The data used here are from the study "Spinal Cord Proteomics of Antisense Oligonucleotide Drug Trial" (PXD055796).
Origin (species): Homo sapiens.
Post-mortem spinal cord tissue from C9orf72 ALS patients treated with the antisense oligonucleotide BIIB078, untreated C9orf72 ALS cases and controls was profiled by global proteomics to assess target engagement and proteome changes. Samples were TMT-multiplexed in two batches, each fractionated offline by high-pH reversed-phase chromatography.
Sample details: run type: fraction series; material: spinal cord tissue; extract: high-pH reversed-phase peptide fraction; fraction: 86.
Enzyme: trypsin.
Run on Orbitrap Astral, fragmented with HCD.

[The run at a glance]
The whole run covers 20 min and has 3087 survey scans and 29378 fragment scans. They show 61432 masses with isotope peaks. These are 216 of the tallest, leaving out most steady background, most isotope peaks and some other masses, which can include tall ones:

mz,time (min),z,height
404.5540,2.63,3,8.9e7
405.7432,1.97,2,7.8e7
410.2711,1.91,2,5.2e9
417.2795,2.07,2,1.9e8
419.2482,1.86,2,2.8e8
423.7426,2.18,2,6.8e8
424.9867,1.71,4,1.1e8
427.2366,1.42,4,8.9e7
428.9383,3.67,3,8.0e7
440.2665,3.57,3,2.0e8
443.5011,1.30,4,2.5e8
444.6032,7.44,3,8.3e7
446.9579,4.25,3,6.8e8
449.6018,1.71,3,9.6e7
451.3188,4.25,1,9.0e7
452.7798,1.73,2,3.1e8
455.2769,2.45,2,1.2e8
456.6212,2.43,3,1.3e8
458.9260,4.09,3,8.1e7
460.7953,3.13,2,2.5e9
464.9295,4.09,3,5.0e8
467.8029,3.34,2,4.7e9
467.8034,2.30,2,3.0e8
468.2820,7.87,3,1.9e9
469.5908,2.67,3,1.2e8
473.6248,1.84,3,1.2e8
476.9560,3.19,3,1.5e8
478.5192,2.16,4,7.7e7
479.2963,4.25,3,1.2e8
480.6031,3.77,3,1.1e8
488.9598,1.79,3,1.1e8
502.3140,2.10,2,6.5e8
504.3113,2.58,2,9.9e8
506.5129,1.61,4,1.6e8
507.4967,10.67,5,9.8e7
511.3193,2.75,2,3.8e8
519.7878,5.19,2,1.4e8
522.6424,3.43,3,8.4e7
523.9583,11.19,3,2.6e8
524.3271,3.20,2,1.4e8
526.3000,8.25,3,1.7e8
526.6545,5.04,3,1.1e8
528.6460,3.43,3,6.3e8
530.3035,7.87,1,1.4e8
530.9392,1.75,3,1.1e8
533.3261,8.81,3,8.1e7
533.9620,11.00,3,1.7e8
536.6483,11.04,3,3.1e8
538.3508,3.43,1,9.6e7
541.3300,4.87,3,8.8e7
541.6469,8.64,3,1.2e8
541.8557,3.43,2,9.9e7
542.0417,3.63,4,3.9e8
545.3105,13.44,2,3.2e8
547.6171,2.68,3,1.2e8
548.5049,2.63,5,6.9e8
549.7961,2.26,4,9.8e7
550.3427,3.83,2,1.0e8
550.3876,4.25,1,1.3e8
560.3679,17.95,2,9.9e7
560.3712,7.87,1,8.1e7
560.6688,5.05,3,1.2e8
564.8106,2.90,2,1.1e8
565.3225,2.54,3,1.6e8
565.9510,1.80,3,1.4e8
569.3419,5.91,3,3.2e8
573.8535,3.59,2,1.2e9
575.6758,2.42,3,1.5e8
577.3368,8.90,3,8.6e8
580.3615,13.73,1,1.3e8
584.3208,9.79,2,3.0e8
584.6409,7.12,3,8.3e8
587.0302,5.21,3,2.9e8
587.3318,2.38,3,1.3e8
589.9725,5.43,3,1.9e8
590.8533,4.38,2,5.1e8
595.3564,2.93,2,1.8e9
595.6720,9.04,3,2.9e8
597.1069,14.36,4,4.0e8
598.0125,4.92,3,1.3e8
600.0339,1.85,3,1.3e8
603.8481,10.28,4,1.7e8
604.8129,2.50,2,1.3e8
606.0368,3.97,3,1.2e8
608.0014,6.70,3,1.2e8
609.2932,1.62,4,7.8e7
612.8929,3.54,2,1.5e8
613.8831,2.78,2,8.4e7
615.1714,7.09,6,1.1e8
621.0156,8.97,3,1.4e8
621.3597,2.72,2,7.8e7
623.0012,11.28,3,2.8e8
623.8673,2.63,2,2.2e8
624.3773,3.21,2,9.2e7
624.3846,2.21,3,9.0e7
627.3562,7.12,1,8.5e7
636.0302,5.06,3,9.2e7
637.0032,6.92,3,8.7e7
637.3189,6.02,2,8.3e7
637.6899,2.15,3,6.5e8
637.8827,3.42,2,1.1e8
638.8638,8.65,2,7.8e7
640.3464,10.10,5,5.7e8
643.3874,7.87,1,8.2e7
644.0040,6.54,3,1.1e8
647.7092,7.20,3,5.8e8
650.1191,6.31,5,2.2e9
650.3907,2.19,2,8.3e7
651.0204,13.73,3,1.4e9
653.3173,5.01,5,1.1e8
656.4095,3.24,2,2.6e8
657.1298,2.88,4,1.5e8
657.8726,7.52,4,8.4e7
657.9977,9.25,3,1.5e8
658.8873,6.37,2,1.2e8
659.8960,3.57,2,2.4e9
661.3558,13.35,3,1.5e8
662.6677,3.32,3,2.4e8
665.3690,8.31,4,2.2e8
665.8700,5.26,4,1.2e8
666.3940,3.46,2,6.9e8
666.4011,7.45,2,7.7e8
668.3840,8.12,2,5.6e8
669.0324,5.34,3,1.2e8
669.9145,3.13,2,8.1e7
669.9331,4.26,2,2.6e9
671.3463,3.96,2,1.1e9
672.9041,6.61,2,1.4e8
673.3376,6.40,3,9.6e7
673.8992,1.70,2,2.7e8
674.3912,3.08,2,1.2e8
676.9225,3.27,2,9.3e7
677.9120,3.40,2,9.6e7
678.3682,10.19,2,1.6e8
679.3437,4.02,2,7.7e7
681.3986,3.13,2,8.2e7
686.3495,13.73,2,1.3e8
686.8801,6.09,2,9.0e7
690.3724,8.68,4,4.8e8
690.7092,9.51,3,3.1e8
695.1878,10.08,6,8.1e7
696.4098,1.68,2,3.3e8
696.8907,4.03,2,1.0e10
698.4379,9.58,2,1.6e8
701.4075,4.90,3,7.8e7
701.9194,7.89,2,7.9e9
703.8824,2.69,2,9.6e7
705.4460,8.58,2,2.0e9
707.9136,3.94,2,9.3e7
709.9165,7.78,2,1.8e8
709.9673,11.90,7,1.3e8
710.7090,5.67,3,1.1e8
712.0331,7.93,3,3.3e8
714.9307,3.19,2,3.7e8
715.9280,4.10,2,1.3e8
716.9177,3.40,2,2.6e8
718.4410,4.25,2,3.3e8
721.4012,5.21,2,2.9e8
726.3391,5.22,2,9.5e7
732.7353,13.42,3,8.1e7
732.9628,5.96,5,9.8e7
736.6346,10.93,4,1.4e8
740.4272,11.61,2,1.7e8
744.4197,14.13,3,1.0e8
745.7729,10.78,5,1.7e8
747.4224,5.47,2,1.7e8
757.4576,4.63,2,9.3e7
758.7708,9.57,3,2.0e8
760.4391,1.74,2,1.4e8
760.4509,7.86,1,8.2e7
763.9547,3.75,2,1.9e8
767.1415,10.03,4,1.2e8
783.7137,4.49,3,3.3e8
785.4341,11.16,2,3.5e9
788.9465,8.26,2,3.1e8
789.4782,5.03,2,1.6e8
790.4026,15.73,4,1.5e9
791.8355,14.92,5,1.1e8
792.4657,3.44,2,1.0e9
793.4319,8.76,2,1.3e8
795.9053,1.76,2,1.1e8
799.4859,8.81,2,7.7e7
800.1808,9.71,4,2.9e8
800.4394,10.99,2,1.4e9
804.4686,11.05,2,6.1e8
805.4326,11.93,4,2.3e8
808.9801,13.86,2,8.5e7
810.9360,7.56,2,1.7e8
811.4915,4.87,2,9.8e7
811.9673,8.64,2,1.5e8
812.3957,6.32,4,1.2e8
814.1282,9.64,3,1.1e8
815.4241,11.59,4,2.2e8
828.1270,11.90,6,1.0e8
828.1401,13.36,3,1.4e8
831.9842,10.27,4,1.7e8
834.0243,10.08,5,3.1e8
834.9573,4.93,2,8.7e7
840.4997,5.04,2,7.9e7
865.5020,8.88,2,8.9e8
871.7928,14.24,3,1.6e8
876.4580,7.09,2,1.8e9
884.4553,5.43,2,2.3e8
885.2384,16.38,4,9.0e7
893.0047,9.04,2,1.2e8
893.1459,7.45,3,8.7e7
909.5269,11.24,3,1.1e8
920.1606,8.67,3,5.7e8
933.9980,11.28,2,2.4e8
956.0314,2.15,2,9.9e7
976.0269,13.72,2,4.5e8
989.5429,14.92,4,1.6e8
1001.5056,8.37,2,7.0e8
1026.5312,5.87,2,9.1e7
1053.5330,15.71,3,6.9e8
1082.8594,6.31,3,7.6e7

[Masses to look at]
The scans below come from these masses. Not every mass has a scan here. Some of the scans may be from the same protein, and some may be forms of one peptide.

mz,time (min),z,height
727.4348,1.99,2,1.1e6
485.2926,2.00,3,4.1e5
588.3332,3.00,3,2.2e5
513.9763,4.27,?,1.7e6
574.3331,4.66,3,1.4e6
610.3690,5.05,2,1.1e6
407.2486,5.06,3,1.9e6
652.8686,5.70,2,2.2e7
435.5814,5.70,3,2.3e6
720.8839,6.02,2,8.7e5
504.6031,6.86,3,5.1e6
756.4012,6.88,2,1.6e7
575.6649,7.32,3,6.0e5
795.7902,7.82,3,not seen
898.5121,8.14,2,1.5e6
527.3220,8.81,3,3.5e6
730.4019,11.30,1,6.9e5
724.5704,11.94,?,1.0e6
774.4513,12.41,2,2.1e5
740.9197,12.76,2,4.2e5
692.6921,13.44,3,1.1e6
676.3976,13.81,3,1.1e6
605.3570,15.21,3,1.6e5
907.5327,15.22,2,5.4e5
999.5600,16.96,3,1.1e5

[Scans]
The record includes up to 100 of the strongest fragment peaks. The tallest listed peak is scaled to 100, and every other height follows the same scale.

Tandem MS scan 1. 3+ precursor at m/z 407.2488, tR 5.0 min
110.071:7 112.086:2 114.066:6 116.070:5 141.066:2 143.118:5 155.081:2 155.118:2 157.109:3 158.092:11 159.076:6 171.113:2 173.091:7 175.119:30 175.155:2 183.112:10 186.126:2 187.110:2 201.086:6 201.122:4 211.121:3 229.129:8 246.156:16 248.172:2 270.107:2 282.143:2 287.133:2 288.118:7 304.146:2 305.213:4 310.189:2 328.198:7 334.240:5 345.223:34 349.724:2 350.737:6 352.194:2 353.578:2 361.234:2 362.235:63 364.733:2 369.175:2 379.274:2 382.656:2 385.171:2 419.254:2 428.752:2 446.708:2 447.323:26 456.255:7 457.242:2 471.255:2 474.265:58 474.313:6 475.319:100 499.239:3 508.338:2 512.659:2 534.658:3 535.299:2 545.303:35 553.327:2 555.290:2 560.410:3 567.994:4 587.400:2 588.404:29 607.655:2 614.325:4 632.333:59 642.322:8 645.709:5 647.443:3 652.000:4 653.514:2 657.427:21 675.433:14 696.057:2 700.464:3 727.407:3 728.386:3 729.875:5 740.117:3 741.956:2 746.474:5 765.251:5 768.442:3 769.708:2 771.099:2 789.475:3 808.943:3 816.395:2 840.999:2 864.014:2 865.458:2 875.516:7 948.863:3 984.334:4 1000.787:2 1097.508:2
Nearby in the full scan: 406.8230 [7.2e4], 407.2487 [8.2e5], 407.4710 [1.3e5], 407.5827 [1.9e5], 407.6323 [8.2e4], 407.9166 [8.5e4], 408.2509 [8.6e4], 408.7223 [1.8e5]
Annotated peaks:
475.319  b(2)
362.235  b(1)
632.333  y(6)
474.265  y(4)
545.303  y(5)
345.223  y(3)
175.119  y(1)
588.404  b(3)
447.323  a(2)
657.427  b(4)-18
246.156  y(2)
675.433  b(4)
158.092  y(1)-17
183.112  LS-18 internal
229.129  y(2)-17
328.198  y(3)-17
875.516  b(6)
173.091  AE-28 internal
288.118  SAE internal
456.255  y(4)-18
159.076  SA internal
201.086  AE internal
746.474  b(5)
334.240  a(1)
143.118  VA-28 internal
614.325  y(6)-18
201.122  LS internal
305.213  intact tag
560.410  a(3)
728.386  y(7)-17
157.109  y(1)-18
647.443  a(4)
727.407  y(7)-18
141.066  SA-18 internal
270.107  SAE-18 internal
171.113  VA internal
112.086  R-17 immonium
457.242  y(4)-17
Best hit: [TMTpro]-GLLSAEVAR
Est. probability: 99%
Other contenders: nothing close
Source protein: Plectin (PLEC, Q15149)

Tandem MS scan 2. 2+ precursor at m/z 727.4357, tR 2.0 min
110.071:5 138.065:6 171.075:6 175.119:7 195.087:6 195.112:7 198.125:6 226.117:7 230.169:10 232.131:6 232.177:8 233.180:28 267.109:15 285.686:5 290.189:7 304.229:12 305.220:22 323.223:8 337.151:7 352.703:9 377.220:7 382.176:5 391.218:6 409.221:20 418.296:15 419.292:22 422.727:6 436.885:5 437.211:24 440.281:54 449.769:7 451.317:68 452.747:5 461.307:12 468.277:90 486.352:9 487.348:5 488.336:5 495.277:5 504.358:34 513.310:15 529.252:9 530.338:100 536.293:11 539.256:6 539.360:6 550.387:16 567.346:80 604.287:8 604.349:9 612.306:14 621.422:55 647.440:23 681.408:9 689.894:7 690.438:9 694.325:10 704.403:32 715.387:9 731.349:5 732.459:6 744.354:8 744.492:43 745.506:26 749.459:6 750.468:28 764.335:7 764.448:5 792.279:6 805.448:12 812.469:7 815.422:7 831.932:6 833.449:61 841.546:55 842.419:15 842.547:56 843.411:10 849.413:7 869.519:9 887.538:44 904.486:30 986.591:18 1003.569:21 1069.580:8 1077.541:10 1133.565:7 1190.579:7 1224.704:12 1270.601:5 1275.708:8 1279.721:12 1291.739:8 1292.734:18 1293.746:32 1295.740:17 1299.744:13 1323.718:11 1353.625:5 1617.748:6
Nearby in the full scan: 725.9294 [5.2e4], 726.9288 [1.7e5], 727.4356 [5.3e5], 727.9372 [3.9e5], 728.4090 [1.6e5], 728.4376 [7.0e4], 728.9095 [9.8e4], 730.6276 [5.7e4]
Annotated peaks:
468.277  b(1)
567.346  b(2)
451.317  y(1)
833.449  b(4)
621.422  y(3)
440.281  a(1)
887.538  y(5)
704.403  b(3)
904.486  b(5)
750.468  y(4)
986.591  y(6)
550.387  y(2)
805.448  a(4)
869.519  y(5)-18
732.459  y(4)-18
452.747  b(5)(2+)
110.071  H immonium
Best hit: [TMTpro]-YVHEAVK[TMTpro]
Est. probability: 99%
Other contenders: nothing close
Source protein: Plectin (PLEC, Q15149)

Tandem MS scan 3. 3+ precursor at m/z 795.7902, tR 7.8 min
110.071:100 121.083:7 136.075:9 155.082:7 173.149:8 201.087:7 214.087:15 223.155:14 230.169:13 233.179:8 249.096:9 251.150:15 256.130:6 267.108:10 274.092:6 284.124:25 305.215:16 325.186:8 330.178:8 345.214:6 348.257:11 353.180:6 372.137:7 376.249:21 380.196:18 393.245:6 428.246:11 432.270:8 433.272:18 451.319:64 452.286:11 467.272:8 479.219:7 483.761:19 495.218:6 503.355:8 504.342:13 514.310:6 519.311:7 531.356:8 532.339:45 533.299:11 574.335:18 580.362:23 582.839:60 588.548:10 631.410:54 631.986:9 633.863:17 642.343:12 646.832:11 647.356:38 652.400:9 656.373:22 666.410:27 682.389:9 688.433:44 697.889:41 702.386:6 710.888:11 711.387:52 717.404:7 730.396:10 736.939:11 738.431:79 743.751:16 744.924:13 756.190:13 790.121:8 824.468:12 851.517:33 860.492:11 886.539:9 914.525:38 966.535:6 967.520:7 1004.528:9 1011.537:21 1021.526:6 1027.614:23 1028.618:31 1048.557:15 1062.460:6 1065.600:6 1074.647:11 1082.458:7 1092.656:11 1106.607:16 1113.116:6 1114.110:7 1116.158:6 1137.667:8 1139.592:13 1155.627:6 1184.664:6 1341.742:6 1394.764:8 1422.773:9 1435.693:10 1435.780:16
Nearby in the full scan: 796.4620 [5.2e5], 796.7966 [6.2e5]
Annotated peaks:
110.071  H immonium
738.431  y(4)
451.319  y(1)
582.839  b(9)(2+)
631.410  b(4)
711.387  b(11)(2+)
532.339  b(3)
688.433  b(5)
914.525  b(7)
647.356  b(10)(2+)
851.517  y(5)
284.124  GPE internal
1027.614  b(8)
580.362  y(2)
376.249  b(1)
433.272  b(2)
305.215  intact tag
251.150  LH internal
223.155  LH-28 internal
504.342  a(3)
824.468  b(13)(2+)
348.257  a(1)
1092.656  y(7)
1074.647  y(7)-18
267.108  HE internal
249.096  HE-18 internal
790.121  prec-17(3+)
201.087  AE internal
155.082  GP internal
1341.742  y(9)-17
702.386  b(11)-18(2+)
Best hit: [TMTpro]-AGVVGPELHEQLLSAEK[TMTpro]
Est. probability: 99%
Other contenders: nothing close
Source protein: Plectin (PLEC, Q15149)

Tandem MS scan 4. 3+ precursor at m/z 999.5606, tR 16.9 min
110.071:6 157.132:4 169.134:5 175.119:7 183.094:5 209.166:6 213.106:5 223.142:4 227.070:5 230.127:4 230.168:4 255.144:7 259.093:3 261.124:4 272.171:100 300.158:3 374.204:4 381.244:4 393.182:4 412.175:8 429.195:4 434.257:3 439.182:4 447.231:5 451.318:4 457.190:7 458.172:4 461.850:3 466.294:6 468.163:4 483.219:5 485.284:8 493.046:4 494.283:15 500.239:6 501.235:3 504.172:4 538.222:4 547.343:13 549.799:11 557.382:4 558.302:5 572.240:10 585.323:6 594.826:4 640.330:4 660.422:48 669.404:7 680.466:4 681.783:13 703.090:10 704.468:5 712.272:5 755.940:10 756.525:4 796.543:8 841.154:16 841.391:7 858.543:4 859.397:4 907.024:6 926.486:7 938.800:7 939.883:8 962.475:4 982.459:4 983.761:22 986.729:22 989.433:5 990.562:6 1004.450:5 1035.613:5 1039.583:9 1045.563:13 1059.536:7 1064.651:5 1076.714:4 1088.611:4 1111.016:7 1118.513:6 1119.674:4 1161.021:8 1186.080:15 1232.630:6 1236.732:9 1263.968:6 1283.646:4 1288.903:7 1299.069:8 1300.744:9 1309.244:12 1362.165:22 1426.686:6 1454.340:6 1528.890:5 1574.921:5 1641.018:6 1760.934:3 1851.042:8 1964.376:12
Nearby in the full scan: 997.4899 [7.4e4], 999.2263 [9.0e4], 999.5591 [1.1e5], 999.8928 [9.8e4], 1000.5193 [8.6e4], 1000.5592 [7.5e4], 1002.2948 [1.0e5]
Annotated peaks:
272.171  y(2)
660.422  b(3)
547.343  b(2)
1300.744  b(9)
1851.042  b(14)-18
255.144  y(2)-17
175.119  y(1)
457.190  PTEE internal
990.562  b(15)-18(2+)
429.195  LDAQ[Deamidated] internal
858.543  b(5)
434.257  b(1)
300.158  LDA internal
Best hit: [TMTpro]-ELIPTEEALRLLDAQ[Deamidated]LATGGIVDPR picked at isotope +1
Est. probability: 15%
Other contenders: [TMTpro]-ELAQATGLTPTQVGNWFK[TMTpro]NRR picked at isotope +1, 10%; [TMTpro]-ELIPTEEALRLLDAQLATGGIVDPR picked at isotope +2, 5%
Source protein: Plectin (PLEC, Q15149), if the peptide is right

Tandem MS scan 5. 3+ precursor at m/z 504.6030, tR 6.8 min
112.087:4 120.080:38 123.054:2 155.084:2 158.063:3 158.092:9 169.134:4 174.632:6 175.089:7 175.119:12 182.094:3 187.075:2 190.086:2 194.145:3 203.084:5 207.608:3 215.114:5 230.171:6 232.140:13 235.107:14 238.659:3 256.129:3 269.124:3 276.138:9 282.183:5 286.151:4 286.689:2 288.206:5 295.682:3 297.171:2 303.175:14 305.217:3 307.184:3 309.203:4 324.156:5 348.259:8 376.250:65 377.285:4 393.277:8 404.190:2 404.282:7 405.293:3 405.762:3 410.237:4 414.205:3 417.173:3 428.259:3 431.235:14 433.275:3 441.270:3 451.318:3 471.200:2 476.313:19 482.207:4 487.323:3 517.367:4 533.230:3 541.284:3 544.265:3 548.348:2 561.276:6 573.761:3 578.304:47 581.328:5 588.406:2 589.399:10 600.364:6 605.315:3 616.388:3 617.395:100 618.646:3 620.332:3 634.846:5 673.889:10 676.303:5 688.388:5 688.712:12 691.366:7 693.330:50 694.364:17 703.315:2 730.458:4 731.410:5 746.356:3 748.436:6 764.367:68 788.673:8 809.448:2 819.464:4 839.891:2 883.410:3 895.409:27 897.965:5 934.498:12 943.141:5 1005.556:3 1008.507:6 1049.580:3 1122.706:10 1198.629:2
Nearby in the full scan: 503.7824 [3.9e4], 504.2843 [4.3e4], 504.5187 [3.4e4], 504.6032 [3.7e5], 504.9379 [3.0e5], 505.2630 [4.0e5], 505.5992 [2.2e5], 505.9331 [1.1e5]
Annotated peaks:
617.395  b(3)
764.367  y(7)
376.250  b(1)
693.330  y(6)
578.304  y(5)
120.080  F immonium
895.409  y(8)
476.313  a(2)
431.235  y(4)
303.175  y(3)
232.140  y(2)
175.119  y(1)
934.498  b(6)
589.399  a(3)
158.092  y(1)-17
348.259  a(1)
175.089  MA-28 internal
600.364  b(3)-17
561.276  y(5)-17
748.436  b(4)
731.410  b(4)-17
215.114  y(2)-17
203.084  MA internal
676.303  y(6)-17
112.087  R-17 immonium
286.151  y(3)-17
819.464  b(5)
414.205  y(4)-17
207.608  y(4)-17(2+)
746.356  y(7)-18
404.190  FQAG internal
Best hit: [TMTpro]-AQLMADFQAGR
Est. probability: 99%
Other contenders: nothing close
Source protein: Plectin (PLEC, Q15149)

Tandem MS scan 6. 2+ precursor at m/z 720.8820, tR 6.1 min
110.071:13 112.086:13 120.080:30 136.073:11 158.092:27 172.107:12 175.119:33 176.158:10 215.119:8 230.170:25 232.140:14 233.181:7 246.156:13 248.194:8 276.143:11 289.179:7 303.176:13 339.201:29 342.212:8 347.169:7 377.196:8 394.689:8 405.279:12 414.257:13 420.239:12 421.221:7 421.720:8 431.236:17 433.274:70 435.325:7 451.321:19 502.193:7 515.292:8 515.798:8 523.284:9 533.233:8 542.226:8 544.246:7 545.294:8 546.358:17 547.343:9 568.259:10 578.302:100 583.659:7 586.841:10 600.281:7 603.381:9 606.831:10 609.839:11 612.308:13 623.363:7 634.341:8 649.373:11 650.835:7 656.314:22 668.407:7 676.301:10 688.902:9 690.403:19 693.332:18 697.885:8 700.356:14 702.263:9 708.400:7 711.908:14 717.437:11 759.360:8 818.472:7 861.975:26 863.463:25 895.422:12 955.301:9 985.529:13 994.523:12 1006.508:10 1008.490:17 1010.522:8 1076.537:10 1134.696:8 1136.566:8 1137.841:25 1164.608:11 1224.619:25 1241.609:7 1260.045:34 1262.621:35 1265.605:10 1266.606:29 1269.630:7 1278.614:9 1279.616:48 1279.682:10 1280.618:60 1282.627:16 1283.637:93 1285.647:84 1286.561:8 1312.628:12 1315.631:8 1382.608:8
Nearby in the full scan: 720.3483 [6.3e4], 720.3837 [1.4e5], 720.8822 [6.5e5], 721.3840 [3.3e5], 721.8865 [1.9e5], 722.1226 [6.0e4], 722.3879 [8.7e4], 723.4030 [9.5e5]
Compared with scan 5, this peptide measures about 71.04 Da lighter. Shared peaks include that scan's y(1), y(2), y(3), y(4), y(5) and y(6). Shifted by that mass: that scan's b(3) to 546.358 (b(2) here), b(6) to 863.463 (b(5) here).
Annotated peaks:
578.302  y(5)
433.274  b(1)
175.119  y(1)
120.080  F immonium
158.092  y(1)-17
863.463  b(5)
693.332  y(6)
1008.490  y(9)
546.358  b(2)
431.236  y(4)
232.140  y(2)
303.176  y(3)
112.086  R-17 immonium
405.279  a(1)
676.301  y(6)-17
1010.522  b(6)
347.169  y(6)(2+)
Best hit: [TMTpro]-QLMADFQAGR
Est. probability: 99%
Other contenders: nothing close
Source protein: Plectin (PLEC, Q15149)

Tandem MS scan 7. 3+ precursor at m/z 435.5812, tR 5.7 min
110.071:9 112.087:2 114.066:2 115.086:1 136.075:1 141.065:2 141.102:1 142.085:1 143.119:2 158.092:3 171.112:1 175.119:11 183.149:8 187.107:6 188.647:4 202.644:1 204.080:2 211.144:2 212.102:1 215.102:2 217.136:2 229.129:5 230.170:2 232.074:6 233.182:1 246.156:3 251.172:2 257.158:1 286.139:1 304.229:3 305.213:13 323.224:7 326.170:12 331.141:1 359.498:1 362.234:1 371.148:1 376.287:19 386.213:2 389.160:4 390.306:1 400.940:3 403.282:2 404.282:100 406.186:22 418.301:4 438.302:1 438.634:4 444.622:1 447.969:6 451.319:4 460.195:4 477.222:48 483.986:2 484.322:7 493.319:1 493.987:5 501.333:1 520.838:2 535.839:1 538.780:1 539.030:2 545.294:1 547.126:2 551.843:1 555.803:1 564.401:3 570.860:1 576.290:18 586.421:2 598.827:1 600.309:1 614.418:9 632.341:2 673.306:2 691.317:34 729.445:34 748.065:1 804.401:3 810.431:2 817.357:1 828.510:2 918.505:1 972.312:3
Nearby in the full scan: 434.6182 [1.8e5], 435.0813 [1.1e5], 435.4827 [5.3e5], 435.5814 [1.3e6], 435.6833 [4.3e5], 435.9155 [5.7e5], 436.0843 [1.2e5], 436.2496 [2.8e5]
Annotated peaks:
404.282  b(1)
477.222  y(4)
691.317  y(6)
729.445  b(4)
406.186  y(3)
376.287  a(1)
576.290  y(5)
305.213  intact tag
326.170  PLD internal
175.119  y(1)
614.418  b(3)
183.149  PL-28 internal
232.074  AC[Carbamidomethyl] internal
187.107  DV-28 internal
229.129  y(2)-17
389.160  y(3)-17
460.195  y(4)-17
158.092  y(1)-17
804.401  y(7)
246.156  y(2)
211.144  PL internal
204.080  AC[Carbamidomethyl]-28 internal
112.087  R-17 immonium
215.102  DV internal
828.510  b(5)
143.119  VA-28 internal
673.306  y(6)-18
586.421  a(3)
286.139  DVA internal
501.333  b(2)
171.112  VA internal
331.141  VAC[Carbamidomethyl] internal
Best hit: [TMTpro]-VPLDVAC[Carbamidomethyl]AR
Est. probability: 99%
Other contenders: nothing close
Source protein: Plectin (PLEC, Q15149)

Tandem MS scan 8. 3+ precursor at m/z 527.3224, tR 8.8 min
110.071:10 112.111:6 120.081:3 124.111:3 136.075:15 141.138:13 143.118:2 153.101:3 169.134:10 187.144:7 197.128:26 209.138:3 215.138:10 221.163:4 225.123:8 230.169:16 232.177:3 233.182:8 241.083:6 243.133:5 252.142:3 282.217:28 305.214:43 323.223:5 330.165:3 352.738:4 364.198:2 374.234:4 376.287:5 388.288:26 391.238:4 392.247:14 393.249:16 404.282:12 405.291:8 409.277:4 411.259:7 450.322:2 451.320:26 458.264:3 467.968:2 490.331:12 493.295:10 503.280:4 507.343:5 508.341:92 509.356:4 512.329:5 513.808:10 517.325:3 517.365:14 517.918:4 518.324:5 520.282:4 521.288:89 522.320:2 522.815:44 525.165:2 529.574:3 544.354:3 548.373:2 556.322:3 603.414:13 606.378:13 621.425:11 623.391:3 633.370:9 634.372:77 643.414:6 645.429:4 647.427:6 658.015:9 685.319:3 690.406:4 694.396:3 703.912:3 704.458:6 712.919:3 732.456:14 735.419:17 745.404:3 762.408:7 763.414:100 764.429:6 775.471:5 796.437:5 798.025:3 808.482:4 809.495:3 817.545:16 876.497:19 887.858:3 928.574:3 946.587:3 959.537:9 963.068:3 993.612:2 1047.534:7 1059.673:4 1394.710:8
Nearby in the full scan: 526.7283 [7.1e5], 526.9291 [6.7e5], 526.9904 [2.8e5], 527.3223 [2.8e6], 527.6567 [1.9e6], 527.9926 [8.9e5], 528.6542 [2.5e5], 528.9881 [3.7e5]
Annotated peaks:
763.414  b(4)
508.341  y(2)
521.288  b(2)
634.372  b(3)
305.214  intact tag
451.320  y(1)
197.128  LT[Dehydrated] internal
876.497  b(5)
735.419  a(4)
817.545  y(5)
392.247  b(1)
606.378  a(3)
603.414  y(3)-18
490.331  y(2)-18
621.425  y(3)
215.138  EL-28 internal
169.134  LT[Dehydrated]-28 internal
493.295  a(2)
959.537  b(6)
225.123  EL-18 internal
704.458  y(4)
243.133  EL internal
503.280  b(2)-18
409.277  y(5)(2+)
352.738  y(4)(2+)
1059.673  y(7)
946.587  y(6)
745.404  b(4)-18
928.574  y(6)-18
Best hit: [TMTpro]-SELELT[Dehydrated]LGK[TMTpro]
Est. probability: 90%
Other contenders: nothing close
Source protein: Plectin (PLEC, Q15149)

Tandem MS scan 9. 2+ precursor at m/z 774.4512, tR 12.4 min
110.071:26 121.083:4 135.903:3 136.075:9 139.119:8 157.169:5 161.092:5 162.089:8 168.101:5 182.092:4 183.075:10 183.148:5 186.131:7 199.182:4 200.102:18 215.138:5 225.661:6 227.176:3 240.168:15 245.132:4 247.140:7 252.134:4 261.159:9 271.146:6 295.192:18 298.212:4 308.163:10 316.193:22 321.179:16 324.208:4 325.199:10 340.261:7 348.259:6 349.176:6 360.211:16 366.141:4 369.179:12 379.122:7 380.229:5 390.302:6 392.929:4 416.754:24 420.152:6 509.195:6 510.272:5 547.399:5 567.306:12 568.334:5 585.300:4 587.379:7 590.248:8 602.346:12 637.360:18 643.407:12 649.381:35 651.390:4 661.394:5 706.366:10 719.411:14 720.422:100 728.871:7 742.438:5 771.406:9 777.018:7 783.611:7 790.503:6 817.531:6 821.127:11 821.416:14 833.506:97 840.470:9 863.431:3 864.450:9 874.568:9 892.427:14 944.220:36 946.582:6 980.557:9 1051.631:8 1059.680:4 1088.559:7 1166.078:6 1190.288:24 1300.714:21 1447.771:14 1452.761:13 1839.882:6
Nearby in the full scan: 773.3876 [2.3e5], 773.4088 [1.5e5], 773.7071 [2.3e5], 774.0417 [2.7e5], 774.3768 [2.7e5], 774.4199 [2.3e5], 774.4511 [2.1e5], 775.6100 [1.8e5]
Annotated peaks:
720.422  b(5)
833.506  b(6)
649.381  b(4)
340.261  LLL internal
348.259  a(1)
946.582  b(7)
161.092  y(2)
1059.680  b(8)
298.212  ALL internal
Best hit: [TMTpro]-ATTAALLLEAQAA
Est. probability: 98%
Other contenders: nothing close
Source protein: Plectin (PLEC, Q15149)

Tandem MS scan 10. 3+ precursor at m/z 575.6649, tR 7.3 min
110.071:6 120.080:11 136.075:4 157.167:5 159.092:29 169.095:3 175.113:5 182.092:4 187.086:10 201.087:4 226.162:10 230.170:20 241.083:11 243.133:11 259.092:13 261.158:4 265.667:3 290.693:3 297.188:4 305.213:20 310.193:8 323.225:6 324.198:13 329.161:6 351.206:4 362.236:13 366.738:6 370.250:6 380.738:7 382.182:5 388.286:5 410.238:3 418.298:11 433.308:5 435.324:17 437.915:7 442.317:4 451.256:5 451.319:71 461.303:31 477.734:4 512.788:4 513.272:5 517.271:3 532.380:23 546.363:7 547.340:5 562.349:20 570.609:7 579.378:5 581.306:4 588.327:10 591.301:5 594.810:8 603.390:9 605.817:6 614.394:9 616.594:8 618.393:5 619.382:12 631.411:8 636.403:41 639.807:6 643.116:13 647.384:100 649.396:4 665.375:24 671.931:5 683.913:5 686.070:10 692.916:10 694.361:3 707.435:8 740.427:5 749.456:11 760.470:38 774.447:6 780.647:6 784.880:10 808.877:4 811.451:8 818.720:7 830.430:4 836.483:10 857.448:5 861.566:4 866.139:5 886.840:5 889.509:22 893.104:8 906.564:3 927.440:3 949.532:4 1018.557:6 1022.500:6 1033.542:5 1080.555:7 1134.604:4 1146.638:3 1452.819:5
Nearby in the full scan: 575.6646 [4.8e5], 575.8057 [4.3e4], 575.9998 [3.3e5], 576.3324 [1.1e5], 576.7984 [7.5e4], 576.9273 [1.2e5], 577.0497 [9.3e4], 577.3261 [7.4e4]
Annotated peaks:
647.384  b(3)
451.319  y(1)
636.403  y(3)
760.470  b(4)
461.303  b(2)
159.092  W immonium
889.509  b(5)
562.349  y(2)-17
305.213  intact tag
259.092  EE internal
362.236  b(1)
619.382  a(3)
241.083  EE-18 internal
243.133  LE internal
836.483  y(5)
226.162  y(1)(2+)
707.435  y(4)
310.193  y(3)-17(2+)
1018.557  b(6)
579.378  y(2)
433.308  a(2)
618.393  y(3)-18
201.087  EA internal
Best hit: [TMTpro]-GVWLEEAGQK[TMTpro]
Est. probability: 99%
Other contenders: nothing close
Source protein: Plectin (PLEC, Q15149)

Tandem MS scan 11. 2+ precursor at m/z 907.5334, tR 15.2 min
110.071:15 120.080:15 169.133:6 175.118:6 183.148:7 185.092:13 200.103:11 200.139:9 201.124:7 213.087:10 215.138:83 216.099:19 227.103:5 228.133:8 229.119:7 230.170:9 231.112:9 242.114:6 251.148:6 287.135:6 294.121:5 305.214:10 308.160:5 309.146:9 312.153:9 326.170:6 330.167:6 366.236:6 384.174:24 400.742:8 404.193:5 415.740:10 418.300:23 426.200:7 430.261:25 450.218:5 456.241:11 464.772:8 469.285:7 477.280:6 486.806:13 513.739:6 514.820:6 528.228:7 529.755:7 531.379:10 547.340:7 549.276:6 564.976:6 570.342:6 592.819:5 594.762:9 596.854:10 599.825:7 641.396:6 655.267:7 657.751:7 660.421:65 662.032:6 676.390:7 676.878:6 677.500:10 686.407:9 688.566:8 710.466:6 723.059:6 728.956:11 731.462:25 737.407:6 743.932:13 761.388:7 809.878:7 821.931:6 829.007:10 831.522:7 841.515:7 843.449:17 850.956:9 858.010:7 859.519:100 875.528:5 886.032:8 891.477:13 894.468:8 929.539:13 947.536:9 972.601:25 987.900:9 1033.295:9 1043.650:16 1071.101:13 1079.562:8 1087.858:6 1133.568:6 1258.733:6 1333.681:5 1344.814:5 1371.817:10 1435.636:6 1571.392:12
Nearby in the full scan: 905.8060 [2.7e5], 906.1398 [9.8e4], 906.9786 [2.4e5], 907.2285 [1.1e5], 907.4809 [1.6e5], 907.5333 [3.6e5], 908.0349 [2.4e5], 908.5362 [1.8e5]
Annotated peaks:
859.519  b(5)
215.138  y(2)
660.421  b(3)
972.601  b(6)
731.462  b(4)
418.300  b(1)
216.099  TGG internal
1043.650  b(7)
1371.817  b(11)
531.379  b(2)
305.214  intact tag
312.153  y(3)-18
228.133  GGI internal
841.515  b(5)-18
831.522  a(5)
287.135  ATGG internal
1258.733  b(10)
330.167  y(3)
326.170  IDP internal
Best hit: [TMTpro]-LLEAQIATGGIIDPV
Est. probability: 99%
Other contenders: nothing close
Source protein: Plectin (PLEC, Q15149) (or a close relative)

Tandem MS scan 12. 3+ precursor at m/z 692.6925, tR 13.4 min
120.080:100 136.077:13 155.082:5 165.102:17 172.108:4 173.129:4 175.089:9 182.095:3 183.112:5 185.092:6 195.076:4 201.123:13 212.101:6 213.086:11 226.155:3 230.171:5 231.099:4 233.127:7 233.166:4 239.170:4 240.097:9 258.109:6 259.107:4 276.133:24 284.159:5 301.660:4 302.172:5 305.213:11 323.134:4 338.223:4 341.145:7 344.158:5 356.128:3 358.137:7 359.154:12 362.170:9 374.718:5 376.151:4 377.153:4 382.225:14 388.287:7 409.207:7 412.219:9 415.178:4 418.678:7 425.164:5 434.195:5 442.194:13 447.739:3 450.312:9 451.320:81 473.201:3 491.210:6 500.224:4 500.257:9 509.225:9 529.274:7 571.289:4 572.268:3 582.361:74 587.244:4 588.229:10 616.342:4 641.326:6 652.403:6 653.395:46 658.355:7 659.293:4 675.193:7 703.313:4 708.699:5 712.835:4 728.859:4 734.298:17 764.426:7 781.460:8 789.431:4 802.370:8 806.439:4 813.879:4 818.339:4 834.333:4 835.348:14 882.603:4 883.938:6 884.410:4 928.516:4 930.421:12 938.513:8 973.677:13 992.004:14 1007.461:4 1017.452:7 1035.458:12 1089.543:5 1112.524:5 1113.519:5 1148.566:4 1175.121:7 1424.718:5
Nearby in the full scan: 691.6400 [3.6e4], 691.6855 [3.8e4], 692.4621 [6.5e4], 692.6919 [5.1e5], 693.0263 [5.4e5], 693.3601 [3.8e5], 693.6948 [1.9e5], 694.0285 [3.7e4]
Annotated peaks:
120.080  F immonium
451.320  y(1)
582.361  y(2)
653.395  y(3)
276.133  FQ internal
734.298  b(6)
835.348  b(7)
136.077  Y immonium
201.123  IS internal
1035.458  b(9)
930.421  b(8)-18
359.154  TEQ internal
213.086  b(2)
305.213  intact tag
588.229  b(5)-18
240.097  EQ-18 internal
362.170  PYT internal
781.460  y(4)
1017.452  b(9)-18
341.145  TEQ-18 internal
358.137  b(3)-18
764.426  y(4)-17
491.210  PYTE internal
258.109  EQ internal
185.092  a(2)
183.112  IS-18 internal
302.172  TIS internal
284.159  TIS-18 internal
344.158  PYT-18 internal
195.076  b(2)-18
231.099  TE internal
173.129  IS-28 internal
1148.566  b(10)
376.151  b(3)
1007.461  a(9)
928.516  y(5)
Best hit: DPYTEQTISLFQAMK[TMTpro]
Est. probability: 99%
Other contenders: nothing close
Source protein: Plectin (PLEC, Q15149)

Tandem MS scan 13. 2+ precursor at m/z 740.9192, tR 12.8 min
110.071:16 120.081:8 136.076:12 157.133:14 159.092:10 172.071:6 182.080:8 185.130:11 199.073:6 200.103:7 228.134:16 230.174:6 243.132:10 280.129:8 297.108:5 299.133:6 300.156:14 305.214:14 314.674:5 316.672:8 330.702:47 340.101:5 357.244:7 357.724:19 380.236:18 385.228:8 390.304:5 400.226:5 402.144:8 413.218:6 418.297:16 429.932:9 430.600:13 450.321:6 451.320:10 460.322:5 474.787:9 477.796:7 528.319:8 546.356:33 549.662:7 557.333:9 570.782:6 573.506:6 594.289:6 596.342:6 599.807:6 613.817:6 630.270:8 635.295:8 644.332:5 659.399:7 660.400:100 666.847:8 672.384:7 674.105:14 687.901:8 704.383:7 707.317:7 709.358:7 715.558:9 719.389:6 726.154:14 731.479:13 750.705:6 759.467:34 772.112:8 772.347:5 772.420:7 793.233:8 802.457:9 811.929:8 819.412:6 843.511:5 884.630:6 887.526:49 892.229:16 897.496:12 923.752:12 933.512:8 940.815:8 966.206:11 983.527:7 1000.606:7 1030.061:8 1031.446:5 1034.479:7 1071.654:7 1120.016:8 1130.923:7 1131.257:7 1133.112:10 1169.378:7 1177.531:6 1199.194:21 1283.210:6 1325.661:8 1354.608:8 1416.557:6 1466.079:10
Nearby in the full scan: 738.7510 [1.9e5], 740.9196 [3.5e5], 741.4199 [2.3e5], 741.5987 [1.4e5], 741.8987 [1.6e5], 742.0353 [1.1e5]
Annotated peaks:
660.400  b(3)
887.526  b(5)
759.467  b(4)
546.356  b(2)
418.297  b(1)
300.156  ALD internal
305.214  intact tag
136.076  Y immonium
182.080  y(1)
1000.606  b(6)
1071.654  b(7)
390.304  a(1)
297.108  y(2)
Best hit: [TMTpro]-LQNVQIALDY
Est. probability: 99%
Other contenders: nothing close
Source protein: Plectin (PLEC, Q15149) (or a close relative)

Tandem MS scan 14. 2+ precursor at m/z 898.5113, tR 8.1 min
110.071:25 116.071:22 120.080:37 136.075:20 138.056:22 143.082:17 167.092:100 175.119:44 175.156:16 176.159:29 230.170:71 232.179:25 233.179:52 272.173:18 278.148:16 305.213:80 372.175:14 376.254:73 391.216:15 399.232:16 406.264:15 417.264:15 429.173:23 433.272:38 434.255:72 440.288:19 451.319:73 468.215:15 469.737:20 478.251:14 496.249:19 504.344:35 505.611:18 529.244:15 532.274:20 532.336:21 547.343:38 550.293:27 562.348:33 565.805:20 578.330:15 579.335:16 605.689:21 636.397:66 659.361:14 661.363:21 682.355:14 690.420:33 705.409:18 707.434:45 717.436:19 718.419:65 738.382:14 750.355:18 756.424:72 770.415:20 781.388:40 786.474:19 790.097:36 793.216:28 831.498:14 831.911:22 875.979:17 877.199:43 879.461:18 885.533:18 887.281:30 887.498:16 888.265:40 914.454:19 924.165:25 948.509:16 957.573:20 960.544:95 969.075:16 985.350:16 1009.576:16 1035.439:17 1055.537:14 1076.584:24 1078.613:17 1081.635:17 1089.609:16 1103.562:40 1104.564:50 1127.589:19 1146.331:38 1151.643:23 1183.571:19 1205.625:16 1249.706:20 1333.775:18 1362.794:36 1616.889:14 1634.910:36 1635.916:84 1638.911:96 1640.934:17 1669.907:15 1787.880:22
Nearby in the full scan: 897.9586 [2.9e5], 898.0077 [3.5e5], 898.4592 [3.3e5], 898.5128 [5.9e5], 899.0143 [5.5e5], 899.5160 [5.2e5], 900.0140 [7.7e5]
Against scan 10, the neutral mass is about 71.04 Da heavier. The peaks in common include scan 10's y(1), y(3) and y(4). Shifted by that mass: scan 10's b(1) to 433.272 (b(2) here), b(2) to 532.336 (b(3) here), b(3) to 718.419 (b(4) here), b(4) to 831.498 (b(5) here), b(5) to 960.544 (b(6) here).
Annotated peaks:
960.544  b(6)
305.213  intact tag
376.254  b(1)
451.319  y(1)
636.397  y(3)
718.419  b(4)
707.434  y(4)
433.272  b(2)
504.344  a(3)
562.348  y(2)-17
690.420  y(4)-17
532.336  b(3)
1078.613  y(7)
948.509  y(6)-17
372.175  LEE internal
831.498  b(5)
Best hit: [TMTpro]-AGVWLEEAGQK[TMTpro]
Est. probability: 99%
Other contenders: nothing close
Source protein: Plectin (PLEC, Q15149)

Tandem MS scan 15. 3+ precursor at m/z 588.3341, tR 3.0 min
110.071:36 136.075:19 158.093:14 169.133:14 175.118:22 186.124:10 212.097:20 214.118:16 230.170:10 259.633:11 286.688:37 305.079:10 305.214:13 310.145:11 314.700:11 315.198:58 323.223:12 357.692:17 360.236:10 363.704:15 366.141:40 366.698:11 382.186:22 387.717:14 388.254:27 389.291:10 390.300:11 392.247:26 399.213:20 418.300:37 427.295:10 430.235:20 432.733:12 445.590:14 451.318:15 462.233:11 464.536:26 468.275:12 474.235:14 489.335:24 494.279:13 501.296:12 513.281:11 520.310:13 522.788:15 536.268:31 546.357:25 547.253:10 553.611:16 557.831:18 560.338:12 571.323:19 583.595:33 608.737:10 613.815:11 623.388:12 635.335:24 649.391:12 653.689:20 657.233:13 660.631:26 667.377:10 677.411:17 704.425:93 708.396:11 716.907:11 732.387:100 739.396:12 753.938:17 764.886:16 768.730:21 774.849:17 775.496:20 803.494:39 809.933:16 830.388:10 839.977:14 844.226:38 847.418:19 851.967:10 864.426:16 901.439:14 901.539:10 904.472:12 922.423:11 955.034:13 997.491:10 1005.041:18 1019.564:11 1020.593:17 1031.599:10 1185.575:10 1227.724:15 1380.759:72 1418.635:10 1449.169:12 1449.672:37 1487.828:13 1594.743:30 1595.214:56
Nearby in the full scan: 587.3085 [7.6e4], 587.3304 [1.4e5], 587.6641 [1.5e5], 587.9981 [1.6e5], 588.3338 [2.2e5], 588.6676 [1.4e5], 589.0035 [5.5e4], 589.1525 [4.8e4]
Annotated peaks:
732.387  y(6)
704.425  b(5)
803.494  b(6)
418.300  b(1)
110.071  H immonium
536.268  y(4)
489.335  b(2)
635.335  y(5)
175.118  y(1)
382.186  y(3)-17
775.496  a(6)
399.213  y(3)
847.418  y(7)
357.692  y(6)-18(2+)
214.118  GGV internal
1227.724  b(10)
158.093  y(1)-17
305.214  intact tag
366.698  y(6)(2+)
390.300  a(1)
259.633  y(4)-18(2+)
1031.599  b(8)
830.388  y(7)-17
Best hit: [TMTpro]-IATGGVIDPVHSHR
Est. probability: 99%
Other contenders: nothing close
Source protein: Plectin (PLEC, Q15149) (or a close relative)

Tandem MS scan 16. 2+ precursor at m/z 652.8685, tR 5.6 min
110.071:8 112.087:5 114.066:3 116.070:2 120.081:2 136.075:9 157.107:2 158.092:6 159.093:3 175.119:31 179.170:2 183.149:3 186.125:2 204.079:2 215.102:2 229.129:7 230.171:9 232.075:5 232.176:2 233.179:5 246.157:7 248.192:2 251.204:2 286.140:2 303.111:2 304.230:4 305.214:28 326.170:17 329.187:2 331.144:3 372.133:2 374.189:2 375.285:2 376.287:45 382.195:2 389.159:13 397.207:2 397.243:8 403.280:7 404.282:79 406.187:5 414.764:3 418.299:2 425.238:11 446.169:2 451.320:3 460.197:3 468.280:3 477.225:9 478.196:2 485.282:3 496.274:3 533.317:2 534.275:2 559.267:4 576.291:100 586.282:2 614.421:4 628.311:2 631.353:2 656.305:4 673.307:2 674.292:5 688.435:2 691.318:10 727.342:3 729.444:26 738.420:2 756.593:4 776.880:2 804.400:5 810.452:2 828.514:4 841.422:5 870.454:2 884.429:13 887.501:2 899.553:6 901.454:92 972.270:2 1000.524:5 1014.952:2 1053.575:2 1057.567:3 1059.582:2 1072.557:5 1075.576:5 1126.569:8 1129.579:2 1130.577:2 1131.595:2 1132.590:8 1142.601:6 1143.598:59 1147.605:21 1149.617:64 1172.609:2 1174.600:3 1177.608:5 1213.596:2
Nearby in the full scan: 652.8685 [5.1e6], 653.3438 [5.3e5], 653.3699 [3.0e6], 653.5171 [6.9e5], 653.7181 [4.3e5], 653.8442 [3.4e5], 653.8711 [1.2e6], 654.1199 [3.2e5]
Same neutral mass as scan 7, in a different charge state and at about the same time. Shared peaks include that scan's b(5), y(1), y(2), y(3), y(4), y(5), y(6) and y(7).
Annotated peaks:
576.291  y(5)
901.454  y(8)
404.282  b(1)
376.287  a(1)
175.119  y(1)
305.214  intact tag
729.444  b(4)
326.170  PLD internal
884.429  y(8)-17
389.159  y(3)-17
425.238  PLDV internal
691.318  y(6)
477.225  y(4)
246.157  y(2)
229.129  y(2)-17
899.553  b(6)
158.092  y(1)-17
112.087  R-17 immonium
232.075  AC[Carbamidomethyl] internal
804.400  y(7)
406.187  y(3)
674.292  y(6)-17
828.514  b(5)
656.305  PLDVAC[Carbamidomethyl] internal
614.421  b(3)
559.267  y(5)-17
460.197  y(4)-17
496.274  PLDVA internal
331.144  VAC[Carbamidomethyl] internal
1059.582  b(7)
673.307  y(6)-18
286.140  DVA internal
303.111  AC[Carbamidomethyl]A internal
157.107  y(1)-18
204.079  AC[Carbamidomethyl]-28 internal
215.102  DV internal
446.169  DVAC[Carbamidomethyl] internal
Best hit: [TMTpro]-VPLDVAC[Carbamidomethyl]AR
Est. probability: 99%
Other contenders: nothing close
Source protein: Plectin (PLEC, Q15149)

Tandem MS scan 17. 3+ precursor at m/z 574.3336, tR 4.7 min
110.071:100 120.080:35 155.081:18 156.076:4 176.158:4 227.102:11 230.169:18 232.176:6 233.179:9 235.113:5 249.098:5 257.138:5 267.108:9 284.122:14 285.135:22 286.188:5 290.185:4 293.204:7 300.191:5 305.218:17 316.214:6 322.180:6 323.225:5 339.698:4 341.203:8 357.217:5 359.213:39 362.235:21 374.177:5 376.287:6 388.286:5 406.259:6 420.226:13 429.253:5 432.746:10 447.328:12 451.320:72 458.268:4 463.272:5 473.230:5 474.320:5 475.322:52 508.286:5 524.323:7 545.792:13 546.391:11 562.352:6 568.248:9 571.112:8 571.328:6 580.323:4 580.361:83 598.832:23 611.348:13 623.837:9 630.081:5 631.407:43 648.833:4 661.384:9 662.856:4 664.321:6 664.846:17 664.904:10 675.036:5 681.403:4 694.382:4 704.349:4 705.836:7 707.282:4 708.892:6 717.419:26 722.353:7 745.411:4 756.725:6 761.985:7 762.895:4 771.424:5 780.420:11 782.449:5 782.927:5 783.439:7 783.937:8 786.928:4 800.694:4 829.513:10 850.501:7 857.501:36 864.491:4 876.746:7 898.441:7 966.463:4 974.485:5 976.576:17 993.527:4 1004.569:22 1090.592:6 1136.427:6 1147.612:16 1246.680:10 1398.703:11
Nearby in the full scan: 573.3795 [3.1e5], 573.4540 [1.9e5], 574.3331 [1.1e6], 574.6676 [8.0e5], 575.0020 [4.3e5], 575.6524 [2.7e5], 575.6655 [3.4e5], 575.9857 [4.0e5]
Annotated peaks:
110.071  H immonium
580.361  y(2)
451.320  y(1)
475.322  b(2)
631.407  b(4)
359.213  y(3)(2+)
857.501  b(6)
120.080  F immonium
717.419  y(3)
1004.569  b(7)
285.135  FH internal
362.235  b(1)
155.081  GP internal
976.576  a(7)
1147.612  y(7)
284.122  GPE internal
545.792  y(6)(2+)
447.328  a(2)
546.391  a(3)
227.102  PE internal
829.513  a(6)
432.746  y(4)(2+)
1246.680  y(8)
267.108  HE internal
623.837  y(8)(2+)
1090.592  y(6)
571.328  b(8)(2+)
562.352  y(2)-18
249.098  HE-18 internal
257.138  FH-28 internal
864.491  y(4)
993.527  y(5)
Best hit: [TMTpro]-GLVGPEFHEK[TMTpro]
Est. probability: 99%
Other contenders: nothing close
Source protein: Plectin (PLEC, Q15149)

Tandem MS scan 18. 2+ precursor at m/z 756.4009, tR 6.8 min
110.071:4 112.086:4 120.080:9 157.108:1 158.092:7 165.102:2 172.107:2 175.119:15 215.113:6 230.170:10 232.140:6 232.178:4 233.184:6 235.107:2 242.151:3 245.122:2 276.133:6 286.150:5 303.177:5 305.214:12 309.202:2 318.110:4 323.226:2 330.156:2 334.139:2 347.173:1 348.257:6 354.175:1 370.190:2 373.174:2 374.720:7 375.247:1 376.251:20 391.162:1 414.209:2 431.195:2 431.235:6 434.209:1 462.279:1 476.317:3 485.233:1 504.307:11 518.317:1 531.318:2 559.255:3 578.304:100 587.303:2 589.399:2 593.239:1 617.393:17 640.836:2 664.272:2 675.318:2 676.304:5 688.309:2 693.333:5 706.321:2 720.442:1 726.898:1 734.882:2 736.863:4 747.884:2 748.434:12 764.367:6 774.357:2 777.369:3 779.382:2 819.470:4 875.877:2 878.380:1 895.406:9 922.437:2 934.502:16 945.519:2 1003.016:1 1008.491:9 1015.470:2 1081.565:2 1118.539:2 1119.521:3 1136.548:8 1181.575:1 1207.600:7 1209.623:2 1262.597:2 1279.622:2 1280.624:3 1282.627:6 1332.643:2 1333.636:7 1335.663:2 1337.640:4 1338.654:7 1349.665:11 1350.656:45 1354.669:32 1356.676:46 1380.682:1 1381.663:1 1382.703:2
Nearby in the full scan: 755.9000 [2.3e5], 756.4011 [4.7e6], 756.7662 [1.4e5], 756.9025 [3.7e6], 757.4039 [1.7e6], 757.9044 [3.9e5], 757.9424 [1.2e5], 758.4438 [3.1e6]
Same neutral mass as scan 5, at another charge and at about the same time. Recurring here: that scan's y(1), y(2), y(3), y(4), y(5), y(6), y(7) and y(8).
Annotated peaks:
578.304  y(5)
376.251  b(1)
617.393  b(3)
934.502  b(6)
175.119  y(1)
305.214  intact tag
748.434  b(4)
504.307  b(2)
895.406  y(8)
1008.491  y(9)
120.080  F immonium
1136.548  y(10)
158.092  y(1)-17
232.140  y(2)
215.113  y(2)-17
348.257  a(1)
276.133  FQ internal
764.367  y(7)
431.235  y(4)
693.333  y(6)
676.304  y(6)-17
303.177  y(3)
286.150  y(3)-17
112.086  R-17 immonium
318.110  MAD internal
819.470  b(5)
242.151  QL internal
476.317  a(2)
1119.521  y(10)-17
1209.623  b(8)
1081.565  b(7)
334.139  ADF internal
747.884  prec-17(2+)
414.209  y(4)-17
1118.539  y(10)-18
589.399  a(3)
431.195  LMAD internal
675.318  y(6)-18
878.380  y(8)-17
157.108  y(1)-18
347.173  y(6)(2+)
720.442  a(4)
391.162  DFQ internal
Best hit: [TMTpro]-AQLMADFQAGR
Est. probability: 99%
Other contenders: nothing close
Source protein: Plectin (PLEC, Q15149)

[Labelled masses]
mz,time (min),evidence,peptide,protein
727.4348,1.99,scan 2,[TMTpro]-YVHEAVK[TMTpro],PLEC
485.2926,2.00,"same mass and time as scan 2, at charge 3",[TMTpro]-YVHEAVK[TMTpro],PLEC
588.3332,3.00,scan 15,[TMTpro]-IATGGVIDPVHSHR,PLEC (or a close relative)
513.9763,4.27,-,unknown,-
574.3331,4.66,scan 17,[TMTpro]-GLVGPEFHEK[TMTpro],PLEC
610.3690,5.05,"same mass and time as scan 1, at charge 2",[TMTpro]-GLLSAEVAR,PLEC
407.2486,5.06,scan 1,[TMTpro]-GLLSAEVAR,PLEC
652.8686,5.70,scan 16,[TMTpro]-VPLDVAC[Carbamidomethyl]AR,PLEC
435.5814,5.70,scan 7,[TMTpro]-VPLDVAC[Carbamidomethyl]AR,PLEC
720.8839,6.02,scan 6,[TMTpro]-QLMADFQAGR,PLEC
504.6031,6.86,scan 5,[TMTpro]-AQLMADFQAGR,PLEC
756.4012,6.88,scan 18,[TMTpro]-AQLMADFQAGR,PLEC
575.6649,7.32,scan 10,[TMTpro]-GVWLEEAGQK[TMTpro],PLEC
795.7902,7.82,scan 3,[TMTpro]-AGVVGPELHEQLLSAEK[TMTpro],PLEC
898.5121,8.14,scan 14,[TMTpro]-AGVWLEEAGQK[TMTpro],PLEC
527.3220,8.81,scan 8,[TMTpro]-SELELT[Dehydrated]LGK[TMTpro],PLEC
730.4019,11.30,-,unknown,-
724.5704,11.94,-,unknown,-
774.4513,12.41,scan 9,[TMTpro]-ATTAALLLEAQAA,PLEC
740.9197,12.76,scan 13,[TMTpro]-LQNVQIALDY,PLEC (or a close relative)
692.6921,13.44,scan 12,DPYTEQTISLFQAMK[TMTpro],PLEC
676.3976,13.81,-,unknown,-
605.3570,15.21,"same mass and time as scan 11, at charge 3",[TMTpro]-LLEAQIATGGIIDPV,PLEC (or a close relative)
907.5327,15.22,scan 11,[TMTpro]-LLEAQIATGGIIDPV,PLEC (or a close relative)
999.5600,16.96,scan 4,[TMTpro]-ELIPTEEALRLLDAQ[Deamidated]LATGGIVDPR picked at isotope +1 (only a guess),"PLEC, if the peptide is right"

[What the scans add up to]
- Scans 1, 2, 3, 5, 6, 7, 8, 9, 10, 11, 12, 13, 14, 15, 16, 17 and 18: 15 peptides of Plectin (PLEC, Q15149). These scans cover residues 237-246, 1202-1210, 2947-2960, 3164-3174, 3222-3231, 3289-3297, 3519-3531, 3545-3568, 3601-3615, 3739-3749, 3850-3858 and 3910-3924 of its 4684 residues. 3 of the peptides could also come from a close relative. Scan 4 may belong here too.